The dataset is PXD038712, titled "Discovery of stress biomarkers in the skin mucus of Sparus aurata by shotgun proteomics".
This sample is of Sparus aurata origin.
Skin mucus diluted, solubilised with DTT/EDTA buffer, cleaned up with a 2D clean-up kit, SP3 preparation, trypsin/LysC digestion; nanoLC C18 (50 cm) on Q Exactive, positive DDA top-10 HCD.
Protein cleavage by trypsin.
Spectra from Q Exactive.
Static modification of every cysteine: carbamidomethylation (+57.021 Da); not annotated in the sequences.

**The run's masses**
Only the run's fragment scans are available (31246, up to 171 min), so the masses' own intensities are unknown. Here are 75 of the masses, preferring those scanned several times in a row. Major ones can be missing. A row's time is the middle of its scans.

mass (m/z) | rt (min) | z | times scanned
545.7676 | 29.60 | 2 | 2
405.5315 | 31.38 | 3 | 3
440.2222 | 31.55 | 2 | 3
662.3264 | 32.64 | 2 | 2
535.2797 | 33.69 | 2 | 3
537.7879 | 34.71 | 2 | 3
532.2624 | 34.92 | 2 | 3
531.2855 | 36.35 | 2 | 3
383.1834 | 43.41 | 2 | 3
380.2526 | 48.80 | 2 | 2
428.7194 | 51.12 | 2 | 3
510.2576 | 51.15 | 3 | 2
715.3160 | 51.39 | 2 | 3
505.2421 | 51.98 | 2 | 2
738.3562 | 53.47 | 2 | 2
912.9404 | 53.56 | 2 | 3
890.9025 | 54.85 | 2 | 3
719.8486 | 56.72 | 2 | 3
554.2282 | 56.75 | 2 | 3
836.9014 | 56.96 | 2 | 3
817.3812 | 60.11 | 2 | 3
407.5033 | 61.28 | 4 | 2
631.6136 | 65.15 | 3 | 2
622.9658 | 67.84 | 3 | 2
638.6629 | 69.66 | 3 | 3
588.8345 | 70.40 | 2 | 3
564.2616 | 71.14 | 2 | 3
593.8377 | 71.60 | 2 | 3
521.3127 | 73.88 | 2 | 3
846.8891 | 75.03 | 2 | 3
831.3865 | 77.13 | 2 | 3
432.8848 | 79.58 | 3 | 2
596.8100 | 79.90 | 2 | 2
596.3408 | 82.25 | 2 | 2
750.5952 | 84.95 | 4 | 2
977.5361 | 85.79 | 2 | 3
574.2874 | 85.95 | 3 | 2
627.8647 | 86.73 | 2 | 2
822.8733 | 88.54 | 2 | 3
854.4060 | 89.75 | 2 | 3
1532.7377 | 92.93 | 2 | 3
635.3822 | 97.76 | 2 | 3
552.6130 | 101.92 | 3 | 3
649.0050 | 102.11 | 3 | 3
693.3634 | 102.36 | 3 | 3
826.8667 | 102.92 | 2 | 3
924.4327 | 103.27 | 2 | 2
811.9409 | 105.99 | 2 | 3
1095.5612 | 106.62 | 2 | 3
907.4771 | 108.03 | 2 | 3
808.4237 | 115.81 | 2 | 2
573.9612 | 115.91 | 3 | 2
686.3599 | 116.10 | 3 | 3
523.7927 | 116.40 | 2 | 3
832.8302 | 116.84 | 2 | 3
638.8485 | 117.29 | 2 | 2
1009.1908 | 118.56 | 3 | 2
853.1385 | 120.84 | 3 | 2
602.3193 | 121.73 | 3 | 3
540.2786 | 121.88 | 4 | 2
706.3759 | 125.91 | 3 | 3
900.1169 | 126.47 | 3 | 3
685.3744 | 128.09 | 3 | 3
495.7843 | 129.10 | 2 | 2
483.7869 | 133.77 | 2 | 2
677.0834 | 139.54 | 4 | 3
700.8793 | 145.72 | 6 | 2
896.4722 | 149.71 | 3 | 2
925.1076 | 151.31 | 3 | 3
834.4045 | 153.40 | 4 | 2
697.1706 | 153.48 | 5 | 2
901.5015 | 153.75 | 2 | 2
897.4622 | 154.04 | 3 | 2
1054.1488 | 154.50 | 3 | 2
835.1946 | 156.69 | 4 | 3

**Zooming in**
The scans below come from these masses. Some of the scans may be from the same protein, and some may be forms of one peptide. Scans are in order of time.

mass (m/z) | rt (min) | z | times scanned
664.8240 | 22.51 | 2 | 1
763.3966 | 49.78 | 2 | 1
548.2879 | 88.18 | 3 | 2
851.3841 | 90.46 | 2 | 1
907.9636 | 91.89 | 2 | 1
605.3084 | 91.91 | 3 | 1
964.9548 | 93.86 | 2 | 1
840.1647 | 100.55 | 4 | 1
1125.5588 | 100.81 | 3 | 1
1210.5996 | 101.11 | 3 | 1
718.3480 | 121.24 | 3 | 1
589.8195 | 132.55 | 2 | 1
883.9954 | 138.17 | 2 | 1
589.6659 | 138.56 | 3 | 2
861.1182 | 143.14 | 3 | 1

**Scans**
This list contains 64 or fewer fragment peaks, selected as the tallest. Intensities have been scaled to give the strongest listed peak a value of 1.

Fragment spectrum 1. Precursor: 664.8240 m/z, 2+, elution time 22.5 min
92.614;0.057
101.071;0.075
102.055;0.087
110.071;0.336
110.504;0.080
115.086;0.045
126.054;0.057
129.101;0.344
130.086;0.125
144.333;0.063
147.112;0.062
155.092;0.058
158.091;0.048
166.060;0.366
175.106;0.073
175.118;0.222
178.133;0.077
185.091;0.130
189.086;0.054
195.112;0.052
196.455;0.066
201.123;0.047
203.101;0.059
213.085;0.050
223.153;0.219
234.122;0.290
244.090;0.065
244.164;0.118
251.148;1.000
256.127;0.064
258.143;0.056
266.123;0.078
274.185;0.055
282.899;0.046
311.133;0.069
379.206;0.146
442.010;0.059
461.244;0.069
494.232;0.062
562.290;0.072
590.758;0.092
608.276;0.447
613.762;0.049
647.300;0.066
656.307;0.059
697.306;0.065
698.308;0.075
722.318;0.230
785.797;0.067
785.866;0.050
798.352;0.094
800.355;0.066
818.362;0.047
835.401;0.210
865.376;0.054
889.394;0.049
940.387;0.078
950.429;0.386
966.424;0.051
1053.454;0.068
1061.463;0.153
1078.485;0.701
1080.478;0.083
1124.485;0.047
Peptide call: LHQDICTASQR [very strong, 99%]
Source protein: Oxysterol-binding protein (LOC115575913, A0A671TYZ2)
Identified fragments:
immonium Q 101.071
immonium H 110.071
y1-NH3 158.091
y1 175.118
a2 223.153
internal-QD 244.090
b2 251.148
internal-HQ 266.123
b3 379.206
y4 461.244
b4 494.232
y5 562.290
y10²⁺ 608.276
p-NH3²⁺ 656.307
y6 722.318
y7 835.401
y8 950.429
y9-NH3 1061.463
y9 1078.485

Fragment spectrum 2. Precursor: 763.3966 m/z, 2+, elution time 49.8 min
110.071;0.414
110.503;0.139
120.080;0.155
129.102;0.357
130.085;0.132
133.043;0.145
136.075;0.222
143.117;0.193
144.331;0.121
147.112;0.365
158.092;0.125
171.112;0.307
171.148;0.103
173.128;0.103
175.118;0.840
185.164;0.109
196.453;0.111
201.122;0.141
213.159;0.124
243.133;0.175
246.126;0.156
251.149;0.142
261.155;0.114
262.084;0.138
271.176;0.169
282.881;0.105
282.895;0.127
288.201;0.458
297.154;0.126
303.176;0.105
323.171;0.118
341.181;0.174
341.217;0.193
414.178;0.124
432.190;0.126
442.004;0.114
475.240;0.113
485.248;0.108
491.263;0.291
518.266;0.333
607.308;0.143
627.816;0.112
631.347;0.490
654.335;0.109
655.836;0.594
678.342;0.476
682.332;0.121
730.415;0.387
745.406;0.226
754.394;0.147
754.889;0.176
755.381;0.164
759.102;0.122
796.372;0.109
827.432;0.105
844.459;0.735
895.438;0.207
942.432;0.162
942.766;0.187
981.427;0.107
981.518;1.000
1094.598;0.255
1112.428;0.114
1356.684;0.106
Peptide call: AVTCIHNVLSQQR [very strong, 99%]
Source protein: Oxysterol-binding protein (LOC115575913, A0A671TYZ2)
Identified fragments:
immonium H 110.071
immonium C(cam) 133.043
a2 143.117
y1-NH3 158.092
b2 171.112
internal-VT-CO 173.128
y1 175.118
internal-VL-CO 185.164
internal-VT 201.122
internal-VL 213.159
internal-IH 251.149
internal-TC 262.084
y2 303.176
b4-H2O 414.178
b4 432.190
y8²⁺ 491.263
y4 518.266
y10²⁺ 627.816
y5 631.347
a6 654.335
y11²⁺ 678.342
b6 682.332
y6 730.415
p-H2O²⁺ 754.394
p-H2O²⁺+i 754.889
b7 796.372
y7-NH3 827.432
y7 844.459
b8 895.438
y8 981.518
y9 1094.598

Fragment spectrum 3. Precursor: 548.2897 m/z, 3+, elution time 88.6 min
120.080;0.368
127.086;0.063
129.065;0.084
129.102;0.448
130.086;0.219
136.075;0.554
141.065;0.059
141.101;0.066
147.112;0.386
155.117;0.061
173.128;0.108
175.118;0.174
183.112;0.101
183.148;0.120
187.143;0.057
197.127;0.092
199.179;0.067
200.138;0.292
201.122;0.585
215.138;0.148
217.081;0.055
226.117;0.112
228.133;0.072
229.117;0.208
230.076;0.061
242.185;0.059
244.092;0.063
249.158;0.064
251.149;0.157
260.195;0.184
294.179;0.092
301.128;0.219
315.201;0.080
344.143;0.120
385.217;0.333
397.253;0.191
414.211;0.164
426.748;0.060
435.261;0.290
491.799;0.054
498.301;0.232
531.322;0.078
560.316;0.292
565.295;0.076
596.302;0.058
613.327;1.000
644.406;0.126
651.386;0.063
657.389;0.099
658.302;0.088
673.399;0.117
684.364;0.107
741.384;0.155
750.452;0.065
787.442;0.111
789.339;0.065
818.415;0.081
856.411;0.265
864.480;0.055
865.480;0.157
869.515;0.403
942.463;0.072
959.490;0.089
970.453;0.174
Peptide call: RIDLDAGDNLYHLK [very strong, 99%]
Source protein: Oxysterol-binding protein (LOC115575913, A0A671TYZ2)
Identified fragments:
b2-NH3²⁺ 127.086
internal-AG 129.065
y1-H2O 129.102
y1-NH3 130.086
immonium Y 136.075
y1 147.112
internal-NL-CO 200.138
internal-ID-CO 201.122
internal-NL 228.133
internal-ID 229.117
internal-DN 230.076
y2-H2O 242.185
internal-DAG 244.092
internal-HL 251.149
y2 260.195
internal-YH 301.128
internal-DLD 344.143
b3 385.217
y3 397.253
internal-LYH 414.211
b4 498.301
y4 560.316
b5-NH3 596.302
b5 613.327
y5 673.399
b6 684.364
b7 741.384
y6 787.442
b8 856.411
y8-NH3 942.463
y8 959.490
b9 970.453

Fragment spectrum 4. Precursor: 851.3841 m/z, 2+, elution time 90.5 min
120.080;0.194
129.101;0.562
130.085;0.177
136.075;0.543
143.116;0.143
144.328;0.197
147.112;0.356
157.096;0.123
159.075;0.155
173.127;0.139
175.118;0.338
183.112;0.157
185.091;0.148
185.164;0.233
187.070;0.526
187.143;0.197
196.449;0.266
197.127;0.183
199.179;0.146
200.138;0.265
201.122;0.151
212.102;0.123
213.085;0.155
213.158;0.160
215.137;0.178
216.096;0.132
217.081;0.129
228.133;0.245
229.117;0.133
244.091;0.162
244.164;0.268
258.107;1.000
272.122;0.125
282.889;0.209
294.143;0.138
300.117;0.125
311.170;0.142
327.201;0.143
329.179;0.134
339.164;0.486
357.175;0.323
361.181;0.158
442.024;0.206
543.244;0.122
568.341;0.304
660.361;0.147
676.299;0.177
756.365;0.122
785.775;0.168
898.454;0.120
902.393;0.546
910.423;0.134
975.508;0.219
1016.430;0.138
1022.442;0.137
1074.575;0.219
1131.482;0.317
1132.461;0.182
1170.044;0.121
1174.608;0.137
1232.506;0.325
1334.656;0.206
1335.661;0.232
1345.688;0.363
Peptide call: ELNLTDNPEWEGER [strong, 90%]
Source protein: Replication termination factor 2 (RTF2, A0A671WQ07)
Identified fragments:
y1 175.118
a2 215.137
a3 329.179
b3-H2O 339.164
b3 357.175
y3 361.181
y5 676.299
y7 902.393
y8 1016.430
y10 1232.506

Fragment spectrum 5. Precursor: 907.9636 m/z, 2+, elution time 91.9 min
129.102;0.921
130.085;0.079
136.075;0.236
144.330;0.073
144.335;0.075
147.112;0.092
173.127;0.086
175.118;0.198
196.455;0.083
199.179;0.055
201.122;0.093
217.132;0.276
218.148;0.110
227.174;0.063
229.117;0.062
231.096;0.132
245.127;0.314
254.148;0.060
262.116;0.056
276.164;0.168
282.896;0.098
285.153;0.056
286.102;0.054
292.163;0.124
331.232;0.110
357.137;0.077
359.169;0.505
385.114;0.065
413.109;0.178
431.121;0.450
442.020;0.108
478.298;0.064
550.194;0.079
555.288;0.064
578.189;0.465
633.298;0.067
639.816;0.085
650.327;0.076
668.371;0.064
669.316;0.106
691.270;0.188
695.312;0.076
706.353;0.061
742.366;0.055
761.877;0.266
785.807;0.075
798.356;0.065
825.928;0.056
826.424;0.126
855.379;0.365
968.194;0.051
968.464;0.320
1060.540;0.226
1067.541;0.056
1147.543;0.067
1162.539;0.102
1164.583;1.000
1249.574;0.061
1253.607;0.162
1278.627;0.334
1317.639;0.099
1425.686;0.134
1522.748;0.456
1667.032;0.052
Peptide call: YKPFNPVLGETYETR with an M+1 precursor [very strong, 99%]
Source protein: Oxysterol-binding protein (LOC115575913, A0A671TYZ2)
Identified fragments:
immonium Y 136.075
y1 175.118
y2 276.164
b2 292.163
internal-PFN 359.169
internal-PFNPV 555.288
b5-NH3 633.298
y11²⁺ 639.816
b5 650.327
internal-PFNPVL 668.371
y5 669.316
y13²⁺ 761.877
y6 798.356
y14²⁺ 825.928
y14²⁺+i 826.424
y7 855.379
y8 968.464
y9 1067.541
y10 1164.583
y11 1278.627
y12 1425.686
y13 1522.748

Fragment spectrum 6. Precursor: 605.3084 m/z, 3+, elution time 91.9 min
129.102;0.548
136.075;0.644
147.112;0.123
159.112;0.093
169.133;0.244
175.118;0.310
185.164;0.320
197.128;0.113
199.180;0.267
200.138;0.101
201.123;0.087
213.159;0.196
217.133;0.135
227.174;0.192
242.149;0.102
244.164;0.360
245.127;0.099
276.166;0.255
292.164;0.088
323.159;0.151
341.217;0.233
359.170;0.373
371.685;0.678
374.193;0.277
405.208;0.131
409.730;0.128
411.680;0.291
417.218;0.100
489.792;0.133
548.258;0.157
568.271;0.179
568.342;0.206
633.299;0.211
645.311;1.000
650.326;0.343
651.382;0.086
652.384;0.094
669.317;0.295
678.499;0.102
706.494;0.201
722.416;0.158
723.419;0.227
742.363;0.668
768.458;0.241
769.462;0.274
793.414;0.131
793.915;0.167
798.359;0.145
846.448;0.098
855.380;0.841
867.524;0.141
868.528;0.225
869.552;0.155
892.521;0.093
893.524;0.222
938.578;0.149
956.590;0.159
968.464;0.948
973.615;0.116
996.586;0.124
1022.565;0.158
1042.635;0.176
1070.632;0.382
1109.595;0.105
Peptide call: YKPFNPVLGETYETR [very strong, 99%]
Source protein: Oxysterol-binding protein (LOC115575913, A0A671TYZ2)
Identified fragments:
immonium Y 136.075
y1 175.118
y2 276.166
b2 292.164
internal-PFN 359.170
b6²⁺ 374.193
y3 405.208
y4 568.271
b5-NH3 633.299
b5 650.326
y5 669.317
y6 798.359
b7 846.448
y7 855.380
y8 968.464
Looks chimeric with: ILIRPIYSNPPMNGAR/3 at m/z 604.67, with b2 227.174, y4 417.218, y5 548.258, y6 645.311, b6 706.494, y7 742.363, b7 869.552, b8 956.590, b9 1070.632

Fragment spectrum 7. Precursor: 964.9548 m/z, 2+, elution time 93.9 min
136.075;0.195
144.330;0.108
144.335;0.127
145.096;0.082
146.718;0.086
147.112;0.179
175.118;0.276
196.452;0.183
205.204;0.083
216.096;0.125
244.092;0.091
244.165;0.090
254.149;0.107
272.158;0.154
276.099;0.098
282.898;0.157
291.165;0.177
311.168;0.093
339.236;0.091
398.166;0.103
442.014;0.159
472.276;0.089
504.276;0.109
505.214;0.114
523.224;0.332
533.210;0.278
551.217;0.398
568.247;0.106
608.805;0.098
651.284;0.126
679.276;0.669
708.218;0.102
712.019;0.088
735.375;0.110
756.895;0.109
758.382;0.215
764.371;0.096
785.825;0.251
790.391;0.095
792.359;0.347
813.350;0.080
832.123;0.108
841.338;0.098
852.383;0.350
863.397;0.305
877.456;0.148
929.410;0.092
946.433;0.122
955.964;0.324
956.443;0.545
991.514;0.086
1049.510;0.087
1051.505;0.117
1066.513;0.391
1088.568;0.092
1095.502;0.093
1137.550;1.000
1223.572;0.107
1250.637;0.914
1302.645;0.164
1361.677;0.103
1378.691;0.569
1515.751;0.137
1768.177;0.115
Peptide call: [Gln->pyro-Glu]-QNTSHQLATLCSTLSER [strong, 90%]
Source protein: Oxysterol-binding protein (LOC115575913, A0A671TYZ2)
Identified fragments:
y1 175.118
internal-NT 216.096
y4 504.276
a5 523.224
b5-H2O 533.210
b5 551.217
a6 651.284
b6 679.276
y13²⁺ 758.382
b7 792.359
y7 852.383
b8 863.397
b9-H2O 946.433
p-NH3²⁺ 956.443
y9 1066.513
y10 1137.550
y11 1250.637
y12-NH3 1361.677
y12 1378.691
y13 1515.751

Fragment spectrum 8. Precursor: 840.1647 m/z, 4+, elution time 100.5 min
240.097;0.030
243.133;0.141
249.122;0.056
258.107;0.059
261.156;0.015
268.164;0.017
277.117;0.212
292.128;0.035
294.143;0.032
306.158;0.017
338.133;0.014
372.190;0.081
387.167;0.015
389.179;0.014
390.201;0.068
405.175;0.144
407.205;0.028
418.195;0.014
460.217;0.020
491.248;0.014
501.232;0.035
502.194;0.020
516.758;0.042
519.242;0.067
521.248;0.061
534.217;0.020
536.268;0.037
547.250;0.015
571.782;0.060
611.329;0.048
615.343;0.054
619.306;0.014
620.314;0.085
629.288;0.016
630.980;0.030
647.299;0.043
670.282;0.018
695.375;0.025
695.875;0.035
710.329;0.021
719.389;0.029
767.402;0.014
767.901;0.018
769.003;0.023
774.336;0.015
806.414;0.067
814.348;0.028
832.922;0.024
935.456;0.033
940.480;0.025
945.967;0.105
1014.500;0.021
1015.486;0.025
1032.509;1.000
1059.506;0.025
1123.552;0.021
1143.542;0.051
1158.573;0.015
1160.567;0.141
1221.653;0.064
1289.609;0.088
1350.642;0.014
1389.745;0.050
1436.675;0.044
Peptide call: ATLPQYASSASVYQPEMGSPAPAITSHPGVTNK [strong, 90%]
Source protein: Oxysterol-binding protein (LOC115575913, A0A671TYZ2)
Identified fragments:
y2 261.156
b3-H2O 268.164
y12²⁺ 611.329
y6 615.343
y19³⁺ 630.980
y14²⁺ 695.375
y14²⁺+i 695.875
y16²⁺ 767.402
y16²⁺+i 767.901
y17²⁺ 832.922
y9 940.480
y19²⁺ 945.967
b11-H2O 1059.506
b12-H2O 1158.573
y12 1221.653
y14 1389.745

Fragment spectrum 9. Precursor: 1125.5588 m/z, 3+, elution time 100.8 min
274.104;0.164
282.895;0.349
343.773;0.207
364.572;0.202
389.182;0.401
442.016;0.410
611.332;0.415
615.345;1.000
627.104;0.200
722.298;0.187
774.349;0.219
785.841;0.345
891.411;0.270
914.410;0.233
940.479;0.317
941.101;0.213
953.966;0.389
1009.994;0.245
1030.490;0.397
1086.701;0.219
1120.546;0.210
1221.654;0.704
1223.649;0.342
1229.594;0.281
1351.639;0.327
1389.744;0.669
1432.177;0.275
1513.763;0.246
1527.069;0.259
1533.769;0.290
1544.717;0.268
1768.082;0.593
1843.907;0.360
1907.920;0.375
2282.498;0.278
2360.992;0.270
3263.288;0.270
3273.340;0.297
Peptide call: ATLPQYASSASVYQPEM[Oxidation]GSPAPAITSHPGVTNK with an M+1 precursor [weak, 55%]
Source protein: Oxysterol-binding protein (LOC115575913, A0A671TYZ2), if the peptide is right
Identified fragments:
internal-PQY 389.182
y12²⁺ 611.332
y6 615.345
y9 940.479
y19²⁺ 953.966
y12 1221.654
y14 1389.744
y28²⁺ 1432.177

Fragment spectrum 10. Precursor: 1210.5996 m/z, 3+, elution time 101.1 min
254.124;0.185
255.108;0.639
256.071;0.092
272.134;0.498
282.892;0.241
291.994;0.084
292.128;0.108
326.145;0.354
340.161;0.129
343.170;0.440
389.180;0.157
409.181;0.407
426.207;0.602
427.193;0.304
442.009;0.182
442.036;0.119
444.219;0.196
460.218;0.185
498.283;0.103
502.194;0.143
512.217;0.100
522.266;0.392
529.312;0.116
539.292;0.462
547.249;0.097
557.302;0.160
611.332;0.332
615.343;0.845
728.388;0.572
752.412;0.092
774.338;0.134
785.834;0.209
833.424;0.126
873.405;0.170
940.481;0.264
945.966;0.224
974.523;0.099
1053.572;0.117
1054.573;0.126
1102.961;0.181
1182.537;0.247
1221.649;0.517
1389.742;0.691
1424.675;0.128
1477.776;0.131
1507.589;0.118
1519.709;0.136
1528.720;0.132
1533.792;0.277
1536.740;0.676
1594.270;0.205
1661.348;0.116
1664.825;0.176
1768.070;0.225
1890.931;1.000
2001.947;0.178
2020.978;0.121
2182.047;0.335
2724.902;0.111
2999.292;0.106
Peptide call: N[Deamidated]RATLPQYASSASVYQPEMGSPAPAITSHPGVTNK with an M+1 precursor [strong, 90%]
Source protein: Oxysterol-binding protein (LOC115575913, A0A671TYZ2)
Identified fragments:
b2-H2O 254.124
b2-NH3 255.108
b2 272.134
internal-QY 292.128
b3-NH3 326.145
b3 343.170
internal-PQY 389.180
b4-H2O 426.207
b4-NH3 427.193
b4 444.219
internal-PQYA 460.218
internal-PEMGS 502.194
b5-H2O 539.292
internal-PQYAS 547.249
b5 557.302
y12²⁺ 611.332
y6 615.343
y9 940.481
y19²⁺ 945.966
y10 1053.572
y10+i 1054.573
y12 1221.649
y14 1389.742
y16 1533.792
y30²⁺ 1536.740
y17 1664.825
y19 1890.931
y20-NH3 2001.947
y21 2182.047

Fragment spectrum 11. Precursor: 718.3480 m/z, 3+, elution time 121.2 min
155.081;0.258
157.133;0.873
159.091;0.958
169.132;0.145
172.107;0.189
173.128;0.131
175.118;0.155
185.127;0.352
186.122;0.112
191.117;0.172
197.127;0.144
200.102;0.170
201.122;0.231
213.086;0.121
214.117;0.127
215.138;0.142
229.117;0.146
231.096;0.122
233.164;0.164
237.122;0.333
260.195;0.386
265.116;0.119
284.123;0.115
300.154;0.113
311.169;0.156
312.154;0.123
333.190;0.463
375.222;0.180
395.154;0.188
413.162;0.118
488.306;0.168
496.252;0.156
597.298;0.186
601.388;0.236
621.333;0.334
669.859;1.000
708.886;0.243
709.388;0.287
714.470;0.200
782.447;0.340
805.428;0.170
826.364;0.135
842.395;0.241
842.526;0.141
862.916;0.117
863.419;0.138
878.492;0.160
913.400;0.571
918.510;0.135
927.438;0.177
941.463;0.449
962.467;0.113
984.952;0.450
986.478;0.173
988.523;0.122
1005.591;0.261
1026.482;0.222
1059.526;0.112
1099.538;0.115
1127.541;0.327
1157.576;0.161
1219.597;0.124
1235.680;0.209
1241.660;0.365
Peptide call: ALDEAGREVWLSNDTYWK [very strong, 99%]
Source protein: Oxysterol-binding protein (LOC115575913, A0A671TYZ2)
Identified fragments:
a2 157.133
immonium W 159.091
b2 185.127
b3 300.154
y2 333.190
y3 496.252
y4 597.298
y6 826.364
b8 842.395
y14²⁺ 862.916
y14²⁺+i 863.419
y7 913.400
y15²⁺ 927.438
b9 941.463
y16²⁺ 984.952
y8 1026.482
b10 1127.541

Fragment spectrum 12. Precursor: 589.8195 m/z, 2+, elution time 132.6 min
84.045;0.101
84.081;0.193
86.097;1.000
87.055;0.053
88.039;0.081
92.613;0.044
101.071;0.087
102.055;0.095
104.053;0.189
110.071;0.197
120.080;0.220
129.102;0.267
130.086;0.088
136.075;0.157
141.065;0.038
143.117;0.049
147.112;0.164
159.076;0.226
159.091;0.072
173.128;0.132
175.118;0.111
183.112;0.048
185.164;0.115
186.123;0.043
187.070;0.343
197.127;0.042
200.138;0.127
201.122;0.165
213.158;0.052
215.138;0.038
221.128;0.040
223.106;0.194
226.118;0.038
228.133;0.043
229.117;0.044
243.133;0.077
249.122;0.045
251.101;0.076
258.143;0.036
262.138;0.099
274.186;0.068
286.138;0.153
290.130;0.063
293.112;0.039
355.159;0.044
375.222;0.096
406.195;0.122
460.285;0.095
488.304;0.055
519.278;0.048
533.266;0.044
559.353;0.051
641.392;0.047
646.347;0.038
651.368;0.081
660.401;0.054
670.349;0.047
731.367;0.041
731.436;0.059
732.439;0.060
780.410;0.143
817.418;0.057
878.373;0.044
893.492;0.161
Peptide call: DAVIEYLLDK [very strong, 99%]
Source protein: Replication termination factor 2 (RTF2, A0A671WQ07)
Identified fragments:
immonium E-H2O 84.045
immonium K-NH3 84.081
immonium L/I 86.097
a1 88.039
immonium E 102.055
y1-H2O 129.102
y1-NH3 130.086
immonium Y 136.075
y1 147.112
a2 159.076
internal-VI-CO 185.164
b2 187.070
internal-LD-CO 201.122
internal-VI 213.158
internal-IE-CO 215.138
internal-LD 229.117
internal-IE 243.133
a3 258.143
y2 262.138
b3 286.138
internal-EY 293.112
y3 375.222
internal-IEY 406.195
y4 488.304
internal-IEYL 519.278
y5 651.368
y6 780.410
y7 893.492
Looks chimeric with: KFTPQEVAMATVTALR/3 at m/z 588.32, with y1 175.118, y4 460.285, y5 559.353, y6 660.401, b6 731.367, y7 731.436

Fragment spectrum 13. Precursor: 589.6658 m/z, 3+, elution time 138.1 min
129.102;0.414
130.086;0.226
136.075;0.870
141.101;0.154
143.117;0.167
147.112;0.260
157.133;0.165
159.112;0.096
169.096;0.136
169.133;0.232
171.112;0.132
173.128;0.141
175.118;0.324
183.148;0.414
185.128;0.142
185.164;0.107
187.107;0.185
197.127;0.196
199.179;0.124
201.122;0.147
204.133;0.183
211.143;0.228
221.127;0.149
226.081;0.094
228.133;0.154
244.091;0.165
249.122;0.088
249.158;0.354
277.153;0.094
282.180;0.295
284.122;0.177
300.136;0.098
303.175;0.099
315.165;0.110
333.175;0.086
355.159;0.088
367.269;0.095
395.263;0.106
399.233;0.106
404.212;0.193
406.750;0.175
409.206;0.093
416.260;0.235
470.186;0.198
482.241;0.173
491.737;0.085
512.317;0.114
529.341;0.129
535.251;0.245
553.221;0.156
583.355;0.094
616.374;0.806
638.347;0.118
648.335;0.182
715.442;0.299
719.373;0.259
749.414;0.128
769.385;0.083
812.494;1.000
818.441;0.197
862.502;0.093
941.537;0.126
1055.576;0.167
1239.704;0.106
Peptide call: VSMPIALNEPVSLLQR [very strong, 99%]
Source protein: Oxysterol-binding protein (LOC115575913, A0A671TYZ2)
Identified fragments:
a2 159.112
b2-H2O 169.096
y1 175.118
b2 187.107
internal-PIA 282.180
b3-H2O 300.136
y2 303.175
internal-PIAL 395.263
y3-NH3 399.233
y7²⁺ 406.750
y3 416.260
y4-NH3 512.317
y4 529.341
y5 616.374
internal-PIALNE 638.347
y6 715.442
y7 812.494
y8 941.537
y9 1055.576
y11 1239.704
Looks chimeric with: LYPADADTVVAIMAEGK/3 at m/z 588.64, with y1 147.112, y2 204.133, b2 277.153, y3 333.175, y4 404.212, y5 535.251, y6 648.335, y7 719.373, y8 818.441

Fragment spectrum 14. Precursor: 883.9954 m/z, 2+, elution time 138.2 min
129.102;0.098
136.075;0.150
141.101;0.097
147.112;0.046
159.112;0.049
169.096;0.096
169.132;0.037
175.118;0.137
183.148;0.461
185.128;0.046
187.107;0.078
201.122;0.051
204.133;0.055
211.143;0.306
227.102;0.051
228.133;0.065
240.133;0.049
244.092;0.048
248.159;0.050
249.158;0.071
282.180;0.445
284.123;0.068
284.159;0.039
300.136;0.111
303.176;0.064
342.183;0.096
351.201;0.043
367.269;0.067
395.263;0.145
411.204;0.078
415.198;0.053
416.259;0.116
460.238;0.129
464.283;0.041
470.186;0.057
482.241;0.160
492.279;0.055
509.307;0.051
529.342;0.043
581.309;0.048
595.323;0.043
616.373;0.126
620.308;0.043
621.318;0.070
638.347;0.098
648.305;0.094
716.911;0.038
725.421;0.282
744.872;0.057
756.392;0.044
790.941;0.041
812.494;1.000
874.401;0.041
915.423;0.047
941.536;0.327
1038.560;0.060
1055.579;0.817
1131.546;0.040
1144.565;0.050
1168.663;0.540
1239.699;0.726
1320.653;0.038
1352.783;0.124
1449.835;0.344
The same neutral mass as scan 13, at another charge and at about the same time. Shared peaks include that scan's y2, y3, y4, y5, y7, y8, y9 and y11.
Peptide call: VSMPIALNEPVSLLQR [very strong, 99%]
Source protein: Oxysterol-binding protein (LOC115575913, A0A671TYZ2)
Identified fragments:
a2 159.112
b2-H2O 169.096
y1 175.118
internal-PI-CO 183.148
internal-IA 185.128
b2 187.107
internal-SL 201.122
internal-PI 211.143
internal-EP 227.102
internal-LN 228.133
internal-NE 244.092
internal-PIA 282.180
internal-PVS 284.159
b3-H2O 300.136
y2 303.176
internal-MPI 342.183
internal-PIAL 395.263
b4 415.198
y3 416.259
internal-PIALN 509.307
y4 529.342
b6-H2O 581.309
y5 616.373
internal-PIALNE 638.347
y13-NH3²⁺ 716.911
y13²⁺ 725.421
y14²⁺ 790.941
y7 812.494
y8 941.536
y9-NH3 1038.560
y9 1055.579
y10 1168.663
y11 1239.699
y12 1352.783
y13 1449.835

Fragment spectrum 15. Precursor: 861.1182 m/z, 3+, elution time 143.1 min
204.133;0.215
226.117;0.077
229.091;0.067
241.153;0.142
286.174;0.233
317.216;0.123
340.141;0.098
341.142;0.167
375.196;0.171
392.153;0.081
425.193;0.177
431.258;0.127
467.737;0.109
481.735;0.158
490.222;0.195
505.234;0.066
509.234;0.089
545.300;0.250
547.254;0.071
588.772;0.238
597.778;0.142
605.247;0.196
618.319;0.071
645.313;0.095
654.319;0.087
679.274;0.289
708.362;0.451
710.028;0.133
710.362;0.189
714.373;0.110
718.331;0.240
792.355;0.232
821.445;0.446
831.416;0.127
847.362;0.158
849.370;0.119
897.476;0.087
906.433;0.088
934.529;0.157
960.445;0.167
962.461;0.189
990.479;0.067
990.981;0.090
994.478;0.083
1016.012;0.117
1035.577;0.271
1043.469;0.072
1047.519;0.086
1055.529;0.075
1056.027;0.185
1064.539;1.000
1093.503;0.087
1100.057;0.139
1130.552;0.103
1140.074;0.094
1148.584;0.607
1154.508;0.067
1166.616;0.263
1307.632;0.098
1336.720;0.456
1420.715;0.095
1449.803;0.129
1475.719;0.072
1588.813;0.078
Peptide call: TAIPAPGADNSHIGIMTILYNNIGK [very strong, 99%]
Source protein: Oxysterol-binding protein (LOC115575913, A0A671TYZ2)
Identified fragments:
y2 204.133
internal-APG 226.117
internal-NN 229.091
b3 286.174
y3 317.216
internal-PGAD 341.142
internal-YNN 392.153
y4 431.258
internal-LYNN 505.234
internal-PAPGAD 509.234
y5 545.300
y6 708.362
y7 821.445
y8 934.529
y19²⁺ 1016.012
y9 1035.577
y20-H2O²⁺ 1055.529
y20-NH3²⁺ 1056.027
y20²⁺ 1064.539
y21²⁺ 1100.057
y22-NH3²⁺ 1140.074
y22²⁺ 1148.584
y10 1166.616
y12 1336.720
y13 1449.803

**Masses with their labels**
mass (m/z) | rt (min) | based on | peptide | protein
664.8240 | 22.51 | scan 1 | LHQDICTASQR | Oxysterol-binding protein (A0A671TYZ2)
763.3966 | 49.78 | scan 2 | AVTCIHNVLSQQR | Oxysterol-binding protein (A0A671TYZ2)
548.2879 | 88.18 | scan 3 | RIDLDAGDNLYHLK | Oxysterol-binding protein (A0A671TYZ2)
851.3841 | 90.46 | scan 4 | ELNLTDNPEWEGER | RTF2
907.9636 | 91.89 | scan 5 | YKPFNPVLGETYETR with an M+1 precursor | Oxysterol-binding protein (A0A671TYZ2)
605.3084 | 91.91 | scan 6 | YKPFNPVLGETYETR | Oxysterol-binding protein (A0A671TYZ2)
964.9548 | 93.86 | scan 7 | [Gln->pyro-Glu]-QNTSHQLATLCSTLSER | Oxysterol-binding protein (A0A671TYZ2)
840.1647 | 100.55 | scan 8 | ATLPQYASSASVYQPEMGSPAPAITSHPGVTNK | Oxysterol-binding protein (A0A671TYZ2)
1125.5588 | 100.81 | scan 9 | ATLPQYASSASVYQPEM[Oxidation]GSPAPAITSHPGVTNK with an M+1 precursor (uncertain) | Oxysterol-binding protein (A0A671TYZ2), if the peptide is right
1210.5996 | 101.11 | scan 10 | N[Deamidated]RATLPQYASSASVYQPEMGSPAPAITSHPGVTNK with an M+1 precursor | Oxysterol-binding protein (A0A671TYZ2)
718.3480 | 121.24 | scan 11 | ALDEAGREVWLSNDTYWK | Oxysterol-binding protein (A0A671TYZ2)
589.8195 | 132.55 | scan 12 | DAVIEYLLDK | RTF2
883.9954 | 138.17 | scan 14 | VSMPIALNEPVSLLQR | Oxysterol-binding protein (A0A671TYZ2)
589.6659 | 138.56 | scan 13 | VSMPIALNEPVSLLQR | Oxysterol-binding protein (A0A671TYZ2)
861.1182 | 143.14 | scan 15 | TAIPAPGADNSHIGIMTILYNNIGK | Oxysterol-binding protein (A0A671TYZ2)

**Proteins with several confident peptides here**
- Scans 1, 2, 3, 5, 6, 7, 8, 10, 11, 13, 14 and 15: 10 peptides of Oxysterol-binding protein (LOC115575913, A0A671TYZ2). These scans cover residues 147-160, 213-247, 373-383, 413-429, 517-541, 546-561, 605-619, 689-701 and 863-880 of its 896 residues. Scan 9 may belong here too.
- Scans 4 and 12: 2 peptides of Replication termination factor 2 (RTF2, A0A671WQ07). These scans cover residues 60-69 and 90-103 of its 306 residues.